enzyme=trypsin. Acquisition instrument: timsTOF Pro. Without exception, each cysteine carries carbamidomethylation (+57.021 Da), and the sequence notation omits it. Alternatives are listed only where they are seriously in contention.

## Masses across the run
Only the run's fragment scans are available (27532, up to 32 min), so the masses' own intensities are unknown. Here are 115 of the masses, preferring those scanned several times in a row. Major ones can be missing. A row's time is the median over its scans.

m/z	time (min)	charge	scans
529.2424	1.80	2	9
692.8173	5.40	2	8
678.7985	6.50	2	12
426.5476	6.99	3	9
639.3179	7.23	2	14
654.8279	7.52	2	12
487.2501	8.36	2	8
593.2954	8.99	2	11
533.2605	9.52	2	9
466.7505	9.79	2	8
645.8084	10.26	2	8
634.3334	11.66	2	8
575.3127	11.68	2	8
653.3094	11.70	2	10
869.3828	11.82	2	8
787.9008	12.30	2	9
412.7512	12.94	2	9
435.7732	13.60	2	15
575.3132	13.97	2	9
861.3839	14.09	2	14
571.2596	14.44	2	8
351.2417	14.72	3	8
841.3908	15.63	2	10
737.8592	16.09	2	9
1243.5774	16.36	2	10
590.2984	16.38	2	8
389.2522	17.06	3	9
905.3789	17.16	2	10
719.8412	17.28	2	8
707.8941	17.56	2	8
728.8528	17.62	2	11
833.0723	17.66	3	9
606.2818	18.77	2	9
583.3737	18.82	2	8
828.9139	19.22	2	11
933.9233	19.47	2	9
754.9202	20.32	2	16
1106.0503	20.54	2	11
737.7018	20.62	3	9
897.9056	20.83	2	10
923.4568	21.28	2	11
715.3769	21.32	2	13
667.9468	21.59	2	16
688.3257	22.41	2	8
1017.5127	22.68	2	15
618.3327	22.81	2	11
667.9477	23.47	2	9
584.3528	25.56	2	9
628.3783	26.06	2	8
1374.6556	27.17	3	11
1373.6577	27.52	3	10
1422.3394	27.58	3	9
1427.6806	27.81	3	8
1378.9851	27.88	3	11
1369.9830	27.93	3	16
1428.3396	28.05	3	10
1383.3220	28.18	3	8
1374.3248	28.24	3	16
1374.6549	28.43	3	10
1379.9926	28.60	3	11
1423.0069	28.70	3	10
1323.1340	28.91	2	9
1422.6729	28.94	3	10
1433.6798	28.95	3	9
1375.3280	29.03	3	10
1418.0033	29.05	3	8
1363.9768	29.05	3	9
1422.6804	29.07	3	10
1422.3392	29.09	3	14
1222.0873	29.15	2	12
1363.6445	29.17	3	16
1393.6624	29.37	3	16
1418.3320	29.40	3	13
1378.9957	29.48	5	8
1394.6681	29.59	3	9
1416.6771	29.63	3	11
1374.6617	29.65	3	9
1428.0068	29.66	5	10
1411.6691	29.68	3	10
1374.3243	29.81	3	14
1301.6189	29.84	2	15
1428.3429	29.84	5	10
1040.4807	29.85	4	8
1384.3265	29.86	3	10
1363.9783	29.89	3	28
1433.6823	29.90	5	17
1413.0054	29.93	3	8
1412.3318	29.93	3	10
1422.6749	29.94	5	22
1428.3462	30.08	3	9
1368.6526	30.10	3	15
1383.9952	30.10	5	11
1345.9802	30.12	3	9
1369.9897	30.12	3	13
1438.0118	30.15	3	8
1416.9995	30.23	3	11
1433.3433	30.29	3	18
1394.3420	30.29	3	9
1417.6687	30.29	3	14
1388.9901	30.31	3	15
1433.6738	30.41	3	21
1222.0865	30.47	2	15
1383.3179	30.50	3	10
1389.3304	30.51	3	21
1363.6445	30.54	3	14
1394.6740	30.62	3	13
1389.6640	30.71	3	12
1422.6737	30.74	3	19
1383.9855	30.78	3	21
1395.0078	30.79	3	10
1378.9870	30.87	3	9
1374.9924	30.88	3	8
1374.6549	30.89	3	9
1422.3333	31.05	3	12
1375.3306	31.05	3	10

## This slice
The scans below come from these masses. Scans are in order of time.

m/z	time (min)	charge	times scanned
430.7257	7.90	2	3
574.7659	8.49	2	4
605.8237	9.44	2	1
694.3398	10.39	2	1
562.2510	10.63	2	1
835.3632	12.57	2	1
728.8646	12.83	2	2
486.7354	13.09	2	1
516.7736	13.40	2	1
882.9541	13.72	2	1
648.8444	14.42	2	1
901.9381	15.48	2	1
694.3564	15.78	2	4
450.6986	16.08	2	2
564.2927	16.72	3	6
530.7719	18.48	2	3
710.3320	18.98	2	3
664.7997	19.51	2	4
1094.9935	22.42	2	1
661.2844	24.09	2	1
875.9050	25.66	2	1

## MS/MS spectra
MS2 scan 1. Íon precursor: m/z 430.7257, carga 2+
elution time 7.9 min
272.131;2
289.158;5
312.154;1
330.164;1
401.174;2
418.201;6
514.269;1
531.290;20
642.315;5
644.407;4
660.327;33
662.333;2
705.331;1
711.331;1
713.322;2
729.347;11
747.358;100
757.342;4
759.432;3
Labelled peaks: 272.131 -> y2-NH3, 289.158 -> y2, 312.154 -> b3-H2O, 330.164 -> b3, 401.174 -> y3-NH3, 418.201 -> y3, 531.290 -> y4, 642.315 -> y5-H2O, 660.327 -> y5, 729.347 -> y6-H2O, 747.358 -> y6
Best candidate: LSELENR
Confidence: almost certain

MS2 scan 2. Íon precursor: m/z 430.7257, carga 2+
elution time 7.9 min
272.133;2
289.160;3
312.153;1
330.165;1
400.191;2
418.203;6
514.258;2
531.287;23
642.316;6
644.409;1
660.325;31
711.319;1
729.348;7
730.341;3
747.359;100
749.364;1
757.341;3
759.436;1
Same precursor as scan 1 and at about the same time. Recurring here: that scan's b3, y2, y3, y4, y5 and y6.
Labelled peaks: 272.133 -> y2-NH3, 289.160 -> y2, 312.153 -> b3-H2O, 330.165 -> b3, 400.191 -> y3-H2O, 418.203 -> y3, 514.258 -> y4-NH3, 531.287 -> y4, 642.316 -> y5-H2O, 660.325 -> y5, 729.348 -> y6-H2O, 730.341 -> y6-NH3, 747.359 -> y6
Best candidate: LSELENR
Confidence: almost certain

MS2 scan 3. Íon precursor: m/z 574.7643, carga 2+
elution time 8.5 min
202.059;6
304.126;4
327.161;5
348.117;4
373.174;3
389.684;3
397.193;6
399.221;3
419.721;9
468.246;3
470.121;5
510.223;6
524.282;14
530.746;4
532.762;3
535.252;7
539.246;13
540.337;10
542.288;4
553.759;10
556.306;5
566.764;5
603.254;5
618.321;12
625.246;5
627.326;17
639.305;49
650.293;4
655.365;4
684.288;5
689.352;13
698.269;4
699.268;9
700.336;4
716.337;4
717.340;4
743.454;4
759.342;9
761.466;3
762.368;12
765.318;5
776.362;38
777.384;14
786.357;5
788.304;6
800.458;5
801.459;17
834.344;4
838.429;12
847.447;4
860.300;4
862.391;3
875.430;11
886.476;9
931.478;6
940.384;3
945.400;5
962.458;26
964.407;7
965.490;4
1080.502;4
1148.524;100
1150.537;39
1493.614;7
Labelled peaks: 304.126 -> b6-H2O++, 373.174 -> b4, 510.223 -> b5, 524.282 -> y4, 539.246 -> y9++, 625.246 -> b6, 639.305 -> y5, 759.342 -> y6-NH3, 776.362 -> y6, 788.304 -> b7, 875.430 -> y7, 962.458 -> y8, 1148.524 -> p
Best candidate: ADSVHDYVSR
Confidence: almost certain

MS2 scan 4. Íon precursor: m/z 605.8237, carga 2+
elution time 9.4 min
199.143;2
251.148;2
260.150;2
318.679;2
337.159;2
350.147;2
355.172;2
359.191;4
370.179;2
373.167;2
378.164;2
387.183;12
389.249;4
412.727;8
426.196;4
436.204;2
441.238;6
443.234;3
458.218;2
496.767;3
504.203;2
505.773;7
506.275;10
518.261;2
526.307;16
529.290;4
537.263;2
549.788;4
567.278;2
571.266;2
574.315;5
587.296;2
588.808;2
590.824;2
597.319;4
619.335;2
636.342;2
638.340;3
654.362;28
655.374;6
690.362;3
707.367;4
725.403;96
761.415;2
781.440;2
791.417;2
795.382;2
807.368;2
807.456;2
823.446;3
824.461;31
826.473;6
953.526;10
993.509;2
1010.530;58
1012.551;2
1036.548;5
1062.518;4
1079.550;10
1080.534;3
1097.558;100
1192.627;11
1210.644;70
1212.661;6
Labelled peaks: 318.679 -> y5-H2O++, 337.159 -> int. AQH, 359.191 -> a4, 373.167 -> int. SGEV, 387.183 -> b4, 389.249 -> y3, 496.767 -> y9-H2O++, 505.773 -> y9++, 526.307 -> y4, 597.319 -> p-NH3++, 654.362 -> y5, 725.403 -> y6, 807.456 -> y7-NH3, 824.461 -> y7, 953.526 -> y8, 993.509 -> y9-NH3, 1010.530 -> y9, 1036.548 -> b10, 1079.550 -> y10-H2O, 1080.534 -> y10-NH3, 1097.558 -> y10, 1210.644 -> p
Best candidate: LSGEVAQHTLR
Confidence: almost certain

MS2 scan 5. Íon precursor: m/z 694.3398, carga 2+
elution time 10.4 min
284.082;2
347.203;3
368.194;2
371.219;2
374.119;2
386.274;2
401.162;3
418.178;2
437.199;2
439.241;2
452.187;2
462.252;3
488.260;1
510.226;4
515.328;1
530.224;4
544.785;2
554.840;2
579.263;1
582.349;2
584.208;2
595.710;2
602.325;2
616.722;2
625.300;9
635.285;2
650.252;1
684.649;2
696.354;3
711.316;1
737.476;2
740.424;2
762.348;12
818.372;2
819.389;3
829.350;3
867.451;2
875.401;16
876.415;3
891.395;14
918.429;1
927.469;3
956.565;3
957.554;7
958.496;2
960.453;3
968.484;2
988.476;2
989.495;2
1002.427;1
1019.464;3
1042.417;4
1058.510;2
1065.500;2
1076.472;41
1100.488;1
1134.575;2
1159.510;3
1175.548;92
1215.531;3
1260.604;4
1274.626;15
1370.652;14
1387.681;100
Labelled peaks: 347.203 -> y3, 437.199 -> y7-H2O++, 452.187 -> int. GQEH, 510.226 -> y8++, 530.224 -> y9-NH3++, 579.263 -> y10-H2O++, 625.300 -> y5, 762.348 -> y6, 891.395 -> y7, 1002.427 -> y8-NH3, 1019.464 -> y8, 1076.472 -> y9, 1175.548 -> y10, 1274.626 -> y11
Best candidate: LVVGQEHYDTAR
Confidence: highly likely

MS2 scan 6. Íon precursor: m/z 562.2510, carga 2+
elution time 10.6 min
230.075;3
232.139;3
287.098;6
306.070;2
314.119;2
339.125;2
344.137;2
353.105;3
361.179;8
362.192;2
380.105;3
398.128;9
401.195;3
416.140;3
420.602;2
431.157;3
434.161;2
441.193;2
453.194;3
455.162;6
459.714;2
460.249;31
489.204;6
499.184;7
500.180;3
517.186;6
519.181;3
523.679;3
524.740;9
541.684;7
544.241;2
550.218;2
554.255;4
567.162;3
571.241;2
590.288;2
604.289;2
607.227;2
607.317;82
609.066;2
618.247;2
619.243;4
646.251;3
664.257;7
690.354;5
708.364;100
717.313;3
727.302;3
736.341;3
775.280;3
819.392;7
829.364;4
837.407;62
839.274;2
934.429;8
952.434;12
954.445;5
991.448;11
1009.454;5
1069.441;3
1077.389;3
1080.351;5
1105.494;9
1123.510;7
Labelled peaks: 230.075 -> int. GGD, 232.139 -> y2, 287.098 -> b4, 361.179 -> y3, 398.128 -> b5-H2O, 416.140 -> b5, 460.249 -> y4, 517.186 -> b6, 524.740 -> y10-H2O++, 590.288 -> y5-NH3, 607.317 -> y5, 664.257 -> b7, 690.354 -> y6-H2O, 708.364 -> y6, 819.392 -> y7-H2O, 837.407 -> y7, 934.429 -> y8-H2O, 952.434 -> y8, 991.448 -> y9-H2O, 1009.454 -> y9
Best candidate: GGGDETFVQ(deam)GR
Confidence: almost certain

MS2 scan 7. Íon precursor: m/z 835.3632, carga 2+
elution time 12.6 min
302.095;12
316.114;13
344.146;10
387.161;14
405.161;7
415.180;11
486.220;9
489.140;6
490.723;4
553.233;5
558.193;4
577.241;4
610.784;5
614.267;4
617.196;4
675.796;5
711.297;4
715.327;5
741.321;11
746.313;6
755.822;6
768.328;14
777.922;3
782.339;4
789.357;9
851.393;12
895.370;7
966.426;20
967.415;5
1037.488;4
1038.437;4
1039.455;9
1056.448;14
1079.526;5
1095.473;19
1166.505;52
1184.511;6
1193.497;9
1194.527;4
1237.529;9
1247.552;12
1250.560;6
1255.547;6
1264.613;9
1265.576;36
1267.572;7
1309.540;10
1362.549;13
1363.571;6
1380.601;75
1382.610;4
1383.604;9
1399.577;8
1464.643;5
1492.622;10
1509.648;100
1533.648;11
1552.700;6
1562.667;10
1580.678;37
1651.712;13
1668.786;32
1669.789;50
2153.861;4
Labelled peaks: 302.095 -> b3, 316.114 -> int. DEA, 344.146 -> int. DDI, 405.161 -> y4, 415.180 -> b4, 486.220 -> b5, 614.267 -> b6, 715.327 -> b7, 746.313 -> b14-H2O++, 782.339 -> b15-NH3++, 1038.437 -> b10, 1056.448 -> y10, 1166.505 -> b11, 1184.511 -> y11, 1237.529 -> y12-H2O, 1247.552 -> b12-H2O, 1255.547 -> y12, 1265.576 -> b12, 1363.571 -> b13-NH3, 1380.601 -> b13, 1492.622 -> b14-NH3, 1509.648 -> b14, 1562.667 -> b15-H2O, 1580.678 -> b15
Best candidate: ADDIAQTHADQVDEAA
Confidence: almost certain

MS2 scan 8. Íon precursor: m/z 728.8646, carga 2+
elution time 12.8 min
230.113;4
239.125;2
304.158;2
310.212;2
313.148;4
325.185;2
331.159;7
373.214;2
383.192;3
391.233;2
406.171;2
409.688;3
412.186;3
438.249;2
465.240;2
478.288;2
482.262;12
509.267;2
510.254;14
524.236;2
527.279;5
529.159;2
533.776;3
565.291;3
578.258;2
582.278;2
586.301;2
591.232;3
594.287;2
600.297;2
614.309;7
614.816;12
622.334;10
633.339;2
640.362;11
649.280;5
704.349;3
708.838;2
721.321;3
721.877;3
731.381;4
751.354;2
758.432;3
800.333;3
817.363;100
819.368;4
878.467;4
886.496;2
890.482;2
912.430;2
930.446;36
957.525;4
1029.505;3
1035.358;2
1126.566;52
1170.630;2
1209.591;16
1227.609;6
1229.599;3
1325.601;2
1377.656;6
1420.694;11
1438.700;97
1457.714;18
Labelled peaks: 230.113 -> b2, 304.158 -> y2, 310.212 -> int. PVL, 313.148 -> b3-H2O, 331.159 -> b3, 509.267 -> b5-H2O, 510.254 -> b5-NH3, 527.279 -> b5, 614.309 -> y11++, 640.362 -> b6, 649.280 -> y5, 800.333 -> y7-NH3, 817.363 -> y7, 912.430 -> y8-H2O, 930.446 -> y8, 1029.505 -> y9, 1126.566 -> y10, 1227.609 -> y11
Best candidate: QTTPVLPASEEER
Confidence: almost certain

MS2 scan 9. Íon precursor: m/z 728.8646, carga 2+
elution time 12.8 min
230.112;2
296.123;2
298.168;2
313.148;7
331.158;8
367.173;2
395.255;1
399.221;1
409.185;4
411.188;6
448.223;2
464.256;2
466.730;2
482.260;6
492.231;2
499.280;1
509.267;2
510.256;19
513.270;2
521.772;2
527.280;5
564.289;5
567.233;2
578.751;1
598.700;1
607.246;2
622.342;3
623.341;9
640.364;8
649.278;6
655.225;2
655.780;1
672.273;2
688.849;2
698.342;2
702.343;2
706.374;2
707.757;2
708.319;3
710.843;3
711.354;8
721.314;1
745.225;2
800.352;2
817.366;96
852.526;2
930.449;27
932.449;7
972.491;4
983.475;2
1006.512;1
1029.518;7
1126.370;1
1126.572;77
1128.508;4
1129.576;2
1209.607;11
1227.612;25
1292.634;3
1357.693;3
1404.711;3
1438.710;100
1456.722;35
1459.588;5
Same precursor as scan 8 and at about the same time. Recurring here: scan 8's b5, b6, y5, y7, y8, y9, y10 and y11.
Labelled peaks: 230.112 -> b2, 313.148 -> b3-H2O, 331.158 -> b3, 399.221 -> int. TTPV, 409.185 -> y7++, 411.188 -> b4-NH3, 509.267 -> b5-H2O, 510.256 -> b5-NH3, 527.280 -> b5, 623.341 -> b6-NH3, 640.364 -> b6, 649.278 -> y5, 817.366 -> y7, 930.449 -> y8, 1006.512 -> b10-H2O, 1029.518 -> y9, 1126.572 -> y10, 1209.607 -> y11-H2O, 1227.612 -> y11, 1456.722 -> p
Best candidate: QTTPVLPASEEER
Confidence: almost certain

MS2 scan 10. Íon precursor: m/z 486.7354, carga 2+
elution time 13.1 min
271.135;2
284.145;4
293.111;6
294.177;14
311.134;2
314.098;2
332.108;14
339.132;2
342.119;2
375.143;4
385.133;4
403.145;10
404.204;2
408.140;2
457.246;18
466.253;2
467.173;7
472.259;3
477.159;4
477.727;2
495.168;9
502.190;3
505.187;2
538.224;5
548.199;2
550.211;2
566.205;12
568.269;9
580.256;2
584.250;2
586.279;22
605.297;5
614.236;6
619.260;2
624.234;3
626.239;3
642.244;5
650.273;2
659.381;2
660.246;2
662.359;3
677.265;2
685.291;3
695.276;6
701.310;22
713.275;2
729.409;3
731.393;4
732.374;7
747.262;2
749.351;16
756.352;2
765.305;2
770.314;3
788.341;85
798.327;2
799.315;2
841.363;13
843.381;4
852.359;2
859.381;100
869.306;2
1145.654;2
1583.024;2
Labelled peaks: 293.111 -> int. EY, 294.177 -> y2, 314.098 -> int. SDE-H2O, 332.108 -> int. SDE, 403.145 -> int. ASDE, 408.140 -> int. DEY, 457.246 -> y3, 477.727 -> p-H2O++, 495.168 -> int. SDEY, 568.269 -> y4-H2O, 586.279 -> y4, 701.310 -> y5, 788.341 -> y6, 841.363 -> y7-H2O, 859.381 -> y7
Best candidate: LASDEYFK
Confidence: almost certain

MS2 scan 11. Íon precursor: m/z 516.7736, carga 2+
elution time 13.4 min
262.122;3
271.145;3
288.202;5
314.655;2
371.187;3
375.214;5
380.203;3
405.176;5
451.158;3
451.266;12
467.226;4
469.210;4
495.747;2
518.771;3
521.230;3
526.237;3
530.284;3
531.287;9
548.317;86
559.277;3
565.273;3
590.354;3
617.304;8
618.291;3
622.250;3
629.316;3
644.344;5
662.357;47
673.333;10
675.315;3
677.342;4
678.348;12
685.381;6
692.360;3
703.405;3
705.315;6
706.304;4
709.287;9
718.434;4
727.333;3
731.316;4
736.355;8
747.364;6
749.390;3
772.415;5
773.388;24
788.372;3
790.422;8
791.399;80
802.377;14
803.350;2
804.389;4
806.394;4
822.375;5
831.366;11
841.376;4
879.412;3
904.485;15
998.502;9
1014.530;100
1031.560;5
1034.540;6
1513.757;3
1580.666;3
Labelled peaks: 288.202 -> y2, 371.187 -> b3, 451.266 -> y3, 467.226 -> b4-H2O, 531.287 -> y4-NH3, 548.317 -> y4, 662.357 -> y5, 727.333 -> b6-H2O, 773.388 -> y6-H2O, 791.399 -> y6, 904.485 -> y7
Best candidate: QLENPYIR
Confidence: almost certain

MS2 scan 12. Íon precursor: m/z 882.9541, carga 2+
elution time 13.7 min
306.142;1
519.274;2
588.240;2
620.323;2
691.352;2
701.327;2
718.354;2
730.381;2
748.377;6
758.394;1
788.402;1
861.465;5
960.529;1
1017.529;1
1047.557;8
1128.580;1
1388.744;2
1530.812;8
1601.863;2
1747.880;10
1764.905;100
Labelled peaks: 306.142 -> b3, 519.274 -> y4, 588.240 -> b6-NH3, 620.323 -> y5, 691.352 -> y6, 701.327 -> b7-NH3, 718.354 -> b7, 730.381 -> y14++, 748.377 -> y7, 861.465 -> y8, 960.529 -> y9, 1017.529 -> b10, 1047.557 -> y10, 1128.580 -> b12-NH3, 1388.744 -> y13, 1530.812 -> y15, 1601.863 -> y16, 1764.905 -> p
Best candidate: YAAANNLSVIGATKEDK
Confidence: almost certain

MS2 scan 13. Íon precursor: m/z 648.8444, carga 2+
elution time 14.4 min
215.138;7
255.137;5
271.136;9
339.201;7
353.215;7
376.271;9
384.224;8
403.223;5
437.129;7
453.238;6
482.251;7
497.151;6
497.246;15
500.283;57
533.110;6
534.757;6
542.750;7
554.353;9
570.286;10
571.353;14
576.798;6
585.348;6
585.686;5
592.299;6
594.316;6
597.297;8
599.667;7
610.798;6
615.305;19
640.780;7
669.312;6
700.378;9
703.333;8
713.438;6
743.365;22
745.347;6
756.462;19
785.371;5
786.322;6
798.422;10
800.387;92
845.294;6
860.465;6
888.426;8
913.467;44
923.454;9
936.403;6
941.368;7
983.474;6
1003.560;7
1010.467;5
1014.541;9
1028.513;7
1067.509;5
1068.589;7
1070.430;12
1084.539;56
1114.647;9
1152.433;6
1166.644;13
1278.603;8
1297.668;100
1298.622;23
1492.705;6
Labelled peaks: 384.224 -> b4, 403.223 -> y3, 500.283 -> y4, 592.299 -> y11++, 597.297 -> y5-H2O, 615.305 -> y5, 743.365 -> y6, 800.387 -> y7, 913.467 -> y8, 1067.509 -> y10-NH3, 1084.539 -> y10
Best candidate: LVGNLGQDPEVR
Confidence: almost certain

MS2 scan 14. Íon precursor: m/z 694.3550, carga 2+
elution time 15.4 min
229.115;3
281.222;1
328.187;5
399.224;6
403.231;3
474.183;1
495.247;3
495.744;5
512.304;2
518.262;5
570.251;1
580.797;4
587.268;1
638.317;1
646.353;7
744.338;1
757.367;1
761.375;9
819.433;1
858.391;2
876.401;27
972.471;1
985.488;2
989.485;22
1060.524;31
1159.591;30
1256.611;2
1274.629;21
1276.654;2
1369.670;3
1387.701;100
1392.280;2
Labelled peaks: 229.115 -> b2, 328.187 -> b3, 399.224 -> b4, 403.231 -> y3, 474.183 -> int. DDKD, 495.247 -> y8++, 512.304 -> b5, 518.262 -> y4, 646.353 -> y5, 744.338 -> y6-NH3, 761.375 -> y6, 858.391 -> y7-H2O, 876.401 -> y7, 972.471 -> y8-NH3, 985.488 -> b9, 989.485 -> y8, 1060.524 -> y9, 1159.591 -> y10, 1256.611 -> y11-H2O, 1274.629 -> y11, 1387.701 -> p
Best candidate: IDVAIDDKDLDR
Confidence: almost certain

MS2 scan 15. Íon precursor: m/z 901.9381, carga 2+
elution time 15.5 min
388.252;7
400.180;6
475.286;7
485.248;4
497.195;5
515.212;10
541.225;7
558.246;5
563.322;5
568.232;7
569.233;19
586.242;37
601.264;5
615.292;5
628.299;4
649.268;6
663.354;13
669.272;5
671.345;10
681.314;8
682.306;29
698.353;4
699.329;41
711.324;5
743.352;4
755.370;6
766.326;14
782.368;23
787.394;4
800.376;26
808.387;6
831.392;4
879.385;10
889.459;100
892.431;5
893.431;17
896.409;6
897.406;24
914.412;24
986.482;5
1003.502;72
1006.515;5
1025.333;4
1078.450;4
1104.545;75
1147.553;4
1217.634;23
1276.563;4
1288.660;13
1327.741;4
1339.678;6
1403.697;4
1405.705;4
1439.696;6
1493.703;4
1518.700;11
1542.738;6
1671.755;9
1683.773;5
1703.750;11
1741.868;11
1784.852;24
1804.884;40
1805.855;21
Labelled peaks: 388.252 -> y3, 400.180 -> b4, 475.286 -> y4, 497.195 -> b5-H2O, 515.212 -> b5, 558.246 -> a6, 568.232 -> b6-H2O, 586.242 -> b6, 615.292 -> int. PETSSI, 663.354 -> y6, 681.314 -> b7-H2O, 682.306 -> b7-NH3, 699.329 -> b7, 782.368 -> b8-H2O, 800.376 -> b8, 889.459 -> y8, 893.431 -> p-NH3++, 896.409 -> b9-H2O, 897.406 -> b9-NH3, 914.412 -> b9, 986.482 -> y9-NH3, 1003.502 -> y9, 1104.545 -> y10, 1217.634 -> y11, 1288.660 -> y12, 1403.697 -> y13, 1518.700 -> y14
Best candidate: ANVDDALTNPETSSIQK
Confidence: almost certain

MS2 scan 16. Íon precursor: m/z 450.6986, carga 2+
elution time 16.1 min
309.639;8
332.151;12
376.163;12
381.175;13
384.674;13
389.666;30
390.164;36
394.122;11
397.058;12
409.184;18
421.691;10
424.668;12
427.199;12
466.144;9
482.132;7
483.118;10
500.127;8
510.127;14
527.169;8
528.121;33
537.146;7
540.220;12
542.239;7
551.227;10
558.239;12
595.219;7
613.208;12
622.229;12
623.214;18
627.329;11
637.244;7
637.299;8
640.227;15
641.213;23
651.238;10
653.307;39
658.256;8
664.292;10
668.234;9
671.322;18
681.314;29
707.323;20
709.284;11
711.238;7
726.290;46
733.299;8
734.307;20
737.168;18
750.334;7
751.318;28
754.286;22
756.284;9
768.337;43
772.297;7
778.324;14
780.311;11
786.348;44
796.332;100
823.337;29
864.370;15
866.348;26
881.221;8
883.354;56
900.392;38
Labelled peaks: no ion series assigned
Best candidate: unassigned

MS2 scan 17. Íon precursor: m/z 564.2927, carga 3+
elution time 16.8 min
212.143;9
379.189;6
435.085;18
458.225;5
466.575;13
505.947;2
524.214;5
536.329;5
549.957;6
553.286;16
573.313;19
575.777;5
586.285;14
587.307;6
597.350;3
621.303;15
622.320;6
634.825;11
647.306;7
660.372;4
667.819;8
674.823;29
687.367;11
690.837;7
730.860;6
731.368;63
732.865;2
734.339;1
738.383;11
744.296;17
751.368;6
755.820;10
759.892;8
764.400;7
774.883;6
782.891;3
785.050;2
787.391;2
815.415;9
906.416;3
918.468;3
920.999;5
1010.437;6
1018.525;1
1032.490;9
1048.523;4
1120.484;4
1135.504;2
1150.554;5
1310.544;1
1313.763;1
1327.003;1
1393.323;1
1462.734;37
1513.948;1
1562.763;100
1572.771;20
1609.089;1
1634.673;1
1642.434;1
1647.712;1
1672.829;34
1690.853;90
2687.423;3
Labelled peaks: 212.143 -> b2-H2O, 587.307 -> b10++, 622.320 -> b11-NH3++, 647.306 -> y5, 674.823 -> y11++, 690.837 -> b12-NH3++, 731.368 -> y12++, 734.339 -> y6, 1562.763 -> y13, 1690.853 -> p
Best candidate: KTITIRDESESHFK
Confidence: highly likely

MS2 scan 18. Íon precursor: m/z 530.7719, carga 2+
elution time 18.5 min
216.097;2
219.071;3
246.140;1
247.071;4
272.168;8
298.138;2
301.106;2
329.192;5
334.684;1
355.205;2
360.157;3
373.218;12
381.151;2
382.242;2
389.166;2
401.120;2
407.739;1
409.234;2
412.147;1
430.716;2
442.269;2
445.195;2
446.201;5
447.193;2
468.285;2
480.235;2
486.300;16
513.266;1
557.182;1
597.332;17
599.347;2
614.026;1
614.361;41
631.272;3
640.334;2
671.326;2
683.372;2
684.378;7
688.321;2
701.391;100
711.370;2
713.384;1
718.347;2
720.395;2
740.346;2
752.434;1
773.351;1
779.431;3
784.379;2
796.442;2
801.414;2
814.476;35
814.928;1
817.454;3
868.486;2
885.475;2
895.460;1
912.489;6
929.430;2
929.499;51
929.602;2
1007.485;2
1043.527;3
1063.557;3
Labelled peaks: 216.097 -> int. SQ, 247.071 -> b2, 272.168 -> y2, 355.205 -> y3-H2O, 360.157 -> b3, 373.218 -> y3, 407.739 -> y7++, 447.193 -> b4, 468.285 -> y4-H2O, 486.300 -> y4, 597.332 -> y5-NH3, 614.361 -> y5, 683.372 -> y6-H2O, 684.378 -> y6-NH3, 688.321 -> b6, 701.391 -> y6, 814.476 -> y7, 912.489 -> y8-NH3, 929.499 -> y8
Best candidate: MDLSQLTPR
Confidence: almost certain

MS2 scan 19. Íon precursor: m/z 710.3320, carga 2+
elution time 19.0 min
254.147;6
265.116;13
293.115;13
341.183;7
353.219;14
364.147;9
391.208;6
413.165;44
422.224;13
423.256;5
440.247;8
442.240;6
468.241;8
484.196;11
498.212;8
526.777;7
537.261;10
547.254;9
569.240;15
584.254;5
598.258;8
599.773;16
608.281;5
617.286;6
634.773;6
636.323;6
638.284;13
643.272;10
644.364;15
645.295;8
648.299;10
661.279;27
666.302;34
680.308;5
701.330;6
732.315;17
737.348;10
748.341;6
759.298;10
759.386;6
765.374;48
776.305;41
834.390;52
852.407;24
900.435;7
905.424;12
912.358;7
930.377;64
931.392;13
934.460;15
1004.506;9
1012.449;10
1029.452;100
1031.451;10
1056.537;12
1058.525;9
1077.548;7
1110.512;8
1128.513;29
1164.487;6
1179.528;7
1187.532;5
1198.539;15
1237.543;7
Labelled peaks: 254.147 -> int. PGV, 265.116 -> a2, 293.115 -> b2, 353.219 -> int. PGVV, 364.147 -> b3, 413.165 -> int. PAED, 440.247 -> int. PGVVS, 643.272 -> b6-H2O, 644.364 -> y7, 661.279 -> b6, 701.330 -> p-H2O++, 759.386 -> y8, 776.305 -> b7, 912.358 -> b9-H2O, 930.377 -> b9, 1029.452 -> b10, 1056.537 -> y11, 1110.512 -> b11-H2O, 1128.513 -> b11
Best candidate: EYAPAEDPGVVSVS
Confidence: almost certain

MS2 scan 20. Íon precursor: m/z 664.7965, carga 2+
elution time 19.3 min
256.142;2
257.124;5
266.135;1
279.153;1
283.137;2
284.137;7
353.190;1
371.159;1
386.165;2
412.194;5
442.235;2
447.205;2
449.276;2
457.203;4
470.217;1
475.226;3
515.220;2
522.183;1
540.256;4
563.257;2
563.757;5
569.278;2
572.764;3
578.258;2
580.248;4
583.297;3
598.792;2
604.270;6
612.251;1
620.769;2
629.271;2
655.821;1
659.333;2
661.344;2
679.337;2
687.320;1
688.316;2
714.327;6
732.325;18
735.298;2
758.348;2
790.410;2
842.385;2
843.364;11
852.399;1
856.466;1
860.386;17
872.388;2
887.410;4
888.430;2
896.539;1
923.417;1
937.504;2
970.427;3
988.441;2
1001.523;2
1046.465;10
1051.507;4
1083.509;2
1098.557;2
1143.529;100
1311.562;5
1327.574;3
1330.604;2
Labelled peaks: 256.142 -> int. PW-CO, 257.124 -> y2, 283.137 -> b3, 284.137 -> int. PW, 386.165 -> y3, 412.194 -> int. PWQ, 457.203 -> y4, 475.226 -> int. QQFA, 515.220 -> y8-NH3++, 540.256 -> int. PWQQ, 563.257 -> y9-H2O++, 563.757 -> y9-NH3++, 580.248 -> b5-NH3, 604.270 -> y5, 620.769 -> y10-NH3++, 687.320 -> int. PWQQF, 714.327 -> y6-H2O, 732.325 -> y6, 842.385 -> y7-H2O, 843.364 -> y7-NH3, 860.386 -> y7, 1046.465 -> y8, 1143.529 -> y9
Best candidate: ANPWQQFAETH
Confidence: almost certain

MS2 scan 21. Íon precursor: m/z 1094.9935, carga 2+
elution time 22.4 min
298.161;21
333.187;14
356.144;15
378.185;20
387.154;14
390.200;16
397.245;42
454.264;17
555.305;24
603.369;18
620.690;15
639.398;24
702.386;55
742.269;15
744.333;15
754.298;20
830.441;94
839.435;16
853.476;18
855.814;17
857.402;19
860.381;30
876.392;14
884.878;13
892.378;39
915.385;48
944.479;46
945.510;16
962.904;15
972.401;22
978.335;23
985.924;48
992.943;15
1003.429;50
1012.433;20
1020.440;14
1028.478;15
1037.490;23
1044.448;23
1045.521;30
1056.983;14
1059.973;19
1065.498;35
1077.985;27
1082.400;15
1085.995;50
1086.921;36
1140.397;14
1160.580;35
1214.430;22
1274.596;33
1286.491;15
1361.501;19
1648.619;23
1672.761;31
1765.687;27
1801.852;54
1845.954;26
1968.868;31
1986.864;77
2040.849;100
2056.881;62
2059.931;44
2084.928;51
Labelled peaks: 397.245 -> b4, 454.264 -> b5, 555.305 -> b6, 702.386 -> b7, 830.441 -> b8, 944.479 -> b9, 1012.433 -> y10-NH3, 1045.521 -> b10, 1085.995 -> p-H2O++, 1160.580 -> b11, 1274.596 -> b12, 1968.868 -> b19-H2O, 1986.864 -> b19, 2040.849 -> b20-NH3
Best candidate: VSPIGTFQNTDNGPNEEADAL
Confidence: almost certain

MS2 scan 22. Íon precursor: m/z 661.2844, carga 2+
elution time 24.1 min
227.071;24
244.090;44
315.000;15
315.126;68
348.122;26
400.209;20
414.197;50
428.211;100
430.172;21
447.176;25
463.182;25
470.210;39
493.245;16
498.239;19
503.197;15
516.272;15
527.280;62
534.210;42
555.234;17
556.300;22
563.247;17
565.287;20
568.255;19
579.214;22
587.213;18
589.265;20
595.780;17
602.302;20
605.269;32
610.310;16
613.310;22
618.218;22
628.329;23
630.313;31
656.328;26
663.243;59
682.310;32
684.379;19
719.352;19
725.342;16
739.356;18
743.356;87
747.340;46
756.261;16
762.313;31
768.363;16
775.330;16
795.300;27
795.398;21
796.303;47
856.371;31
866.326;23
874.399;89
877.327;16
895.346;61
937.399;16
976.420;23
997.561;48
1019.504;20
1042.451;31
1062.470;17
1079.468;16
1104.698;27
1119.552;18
Labelled peaks: 244.090 -> b2, 315.126 -> b3, 348.122 -> int. TDM, 428.211 -> b4, 430.172 -> y3-H2O, 527.280 -> b5, 579.214 -> y4, 610.310 -> b6-H2O, 628.329 -> b6, 725.342 -> b7-H2O, 743.356 -> b7, 795.300 -> y6, 856.371 -> b8-H2O, 874.399 -> b8, 877.327 -> y7-NH3, 1042.451 -> b9-H2O
Best candidate: DQALVTDMWEN
Confidence: almost certain

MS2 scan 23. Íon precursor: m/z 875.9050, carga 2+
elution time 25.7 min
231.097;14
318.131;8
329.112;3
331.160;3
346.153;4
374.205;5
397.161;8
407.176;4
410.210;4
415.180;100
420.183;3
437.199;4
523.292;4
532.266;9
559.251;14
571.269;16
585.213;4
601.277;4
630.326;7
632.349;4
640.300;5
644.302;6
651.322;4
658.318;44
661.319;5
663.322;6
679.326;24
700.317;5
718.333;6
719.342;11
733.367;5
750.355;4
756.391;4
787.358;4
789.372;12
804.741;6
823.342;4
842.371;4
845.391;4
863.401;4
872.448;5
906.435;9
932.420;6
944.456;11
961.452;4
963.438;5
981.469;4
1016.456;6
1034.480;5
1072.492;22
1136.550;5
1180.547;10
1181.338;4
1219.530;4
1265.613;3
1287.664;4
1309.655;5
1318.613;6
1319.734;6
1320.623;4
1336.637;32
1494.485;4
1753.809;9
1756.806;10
Labelled peaks: 231.097 -> y2, 318.131 -> y3, 415.180 -> y4, 437.199 -> b4, 559.251 -> int. PDAAFG, 571.269 -> y6, 661.319 -> b6-H2O, 679.326 -> b6, 718.333 -> y7, 789.372 -> y8, 1072.492 -> y11, 1180.547 -> b11, 1318.613 -> b13-H2O, 1336.637 -> b13
Best candidate: TTFSLEPDAAFGVPSPD
Confidence: almost certain

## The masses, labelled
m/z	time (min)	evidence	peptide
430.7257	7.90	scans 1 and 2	LSELENR
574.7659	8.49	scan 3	ADSVHDYVSR
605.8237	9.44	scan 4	LSGEVAQHTLR
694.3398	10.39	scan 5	LVVGQEHYDTAR
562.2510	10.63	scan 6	GGGDETFVQ(deam)GR
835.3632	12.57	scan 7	ADDIAQTHADQVDEAA
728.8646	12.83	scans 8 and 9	QTTPVLPASEEER
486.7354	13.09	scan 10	LASDEYFK
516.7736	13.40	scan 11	QLENPYIR
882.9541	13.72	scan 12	YAAANNLSVIGATKEDK
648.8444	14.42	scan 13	LVGNLGQDPEVR
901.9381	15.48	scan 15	ANVDDALTNPETSSIQK
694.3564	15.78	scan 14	IDVAIDDKDLDR
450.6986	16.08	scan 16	unlabelled
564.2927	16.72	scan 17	KTITIRDESESHFK
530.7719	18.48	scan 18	MDLSQLTPR
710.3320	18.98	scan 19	EYAPAEDPGVVSVS
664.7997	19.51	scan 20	ANPWQQFAETH
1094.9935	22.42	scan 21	VSPIGTFQNTDNGPNEEADAL
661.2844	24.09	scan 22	DQALVTDMWEN
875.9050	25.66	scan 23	TTFSLEPDAAFGVPSPD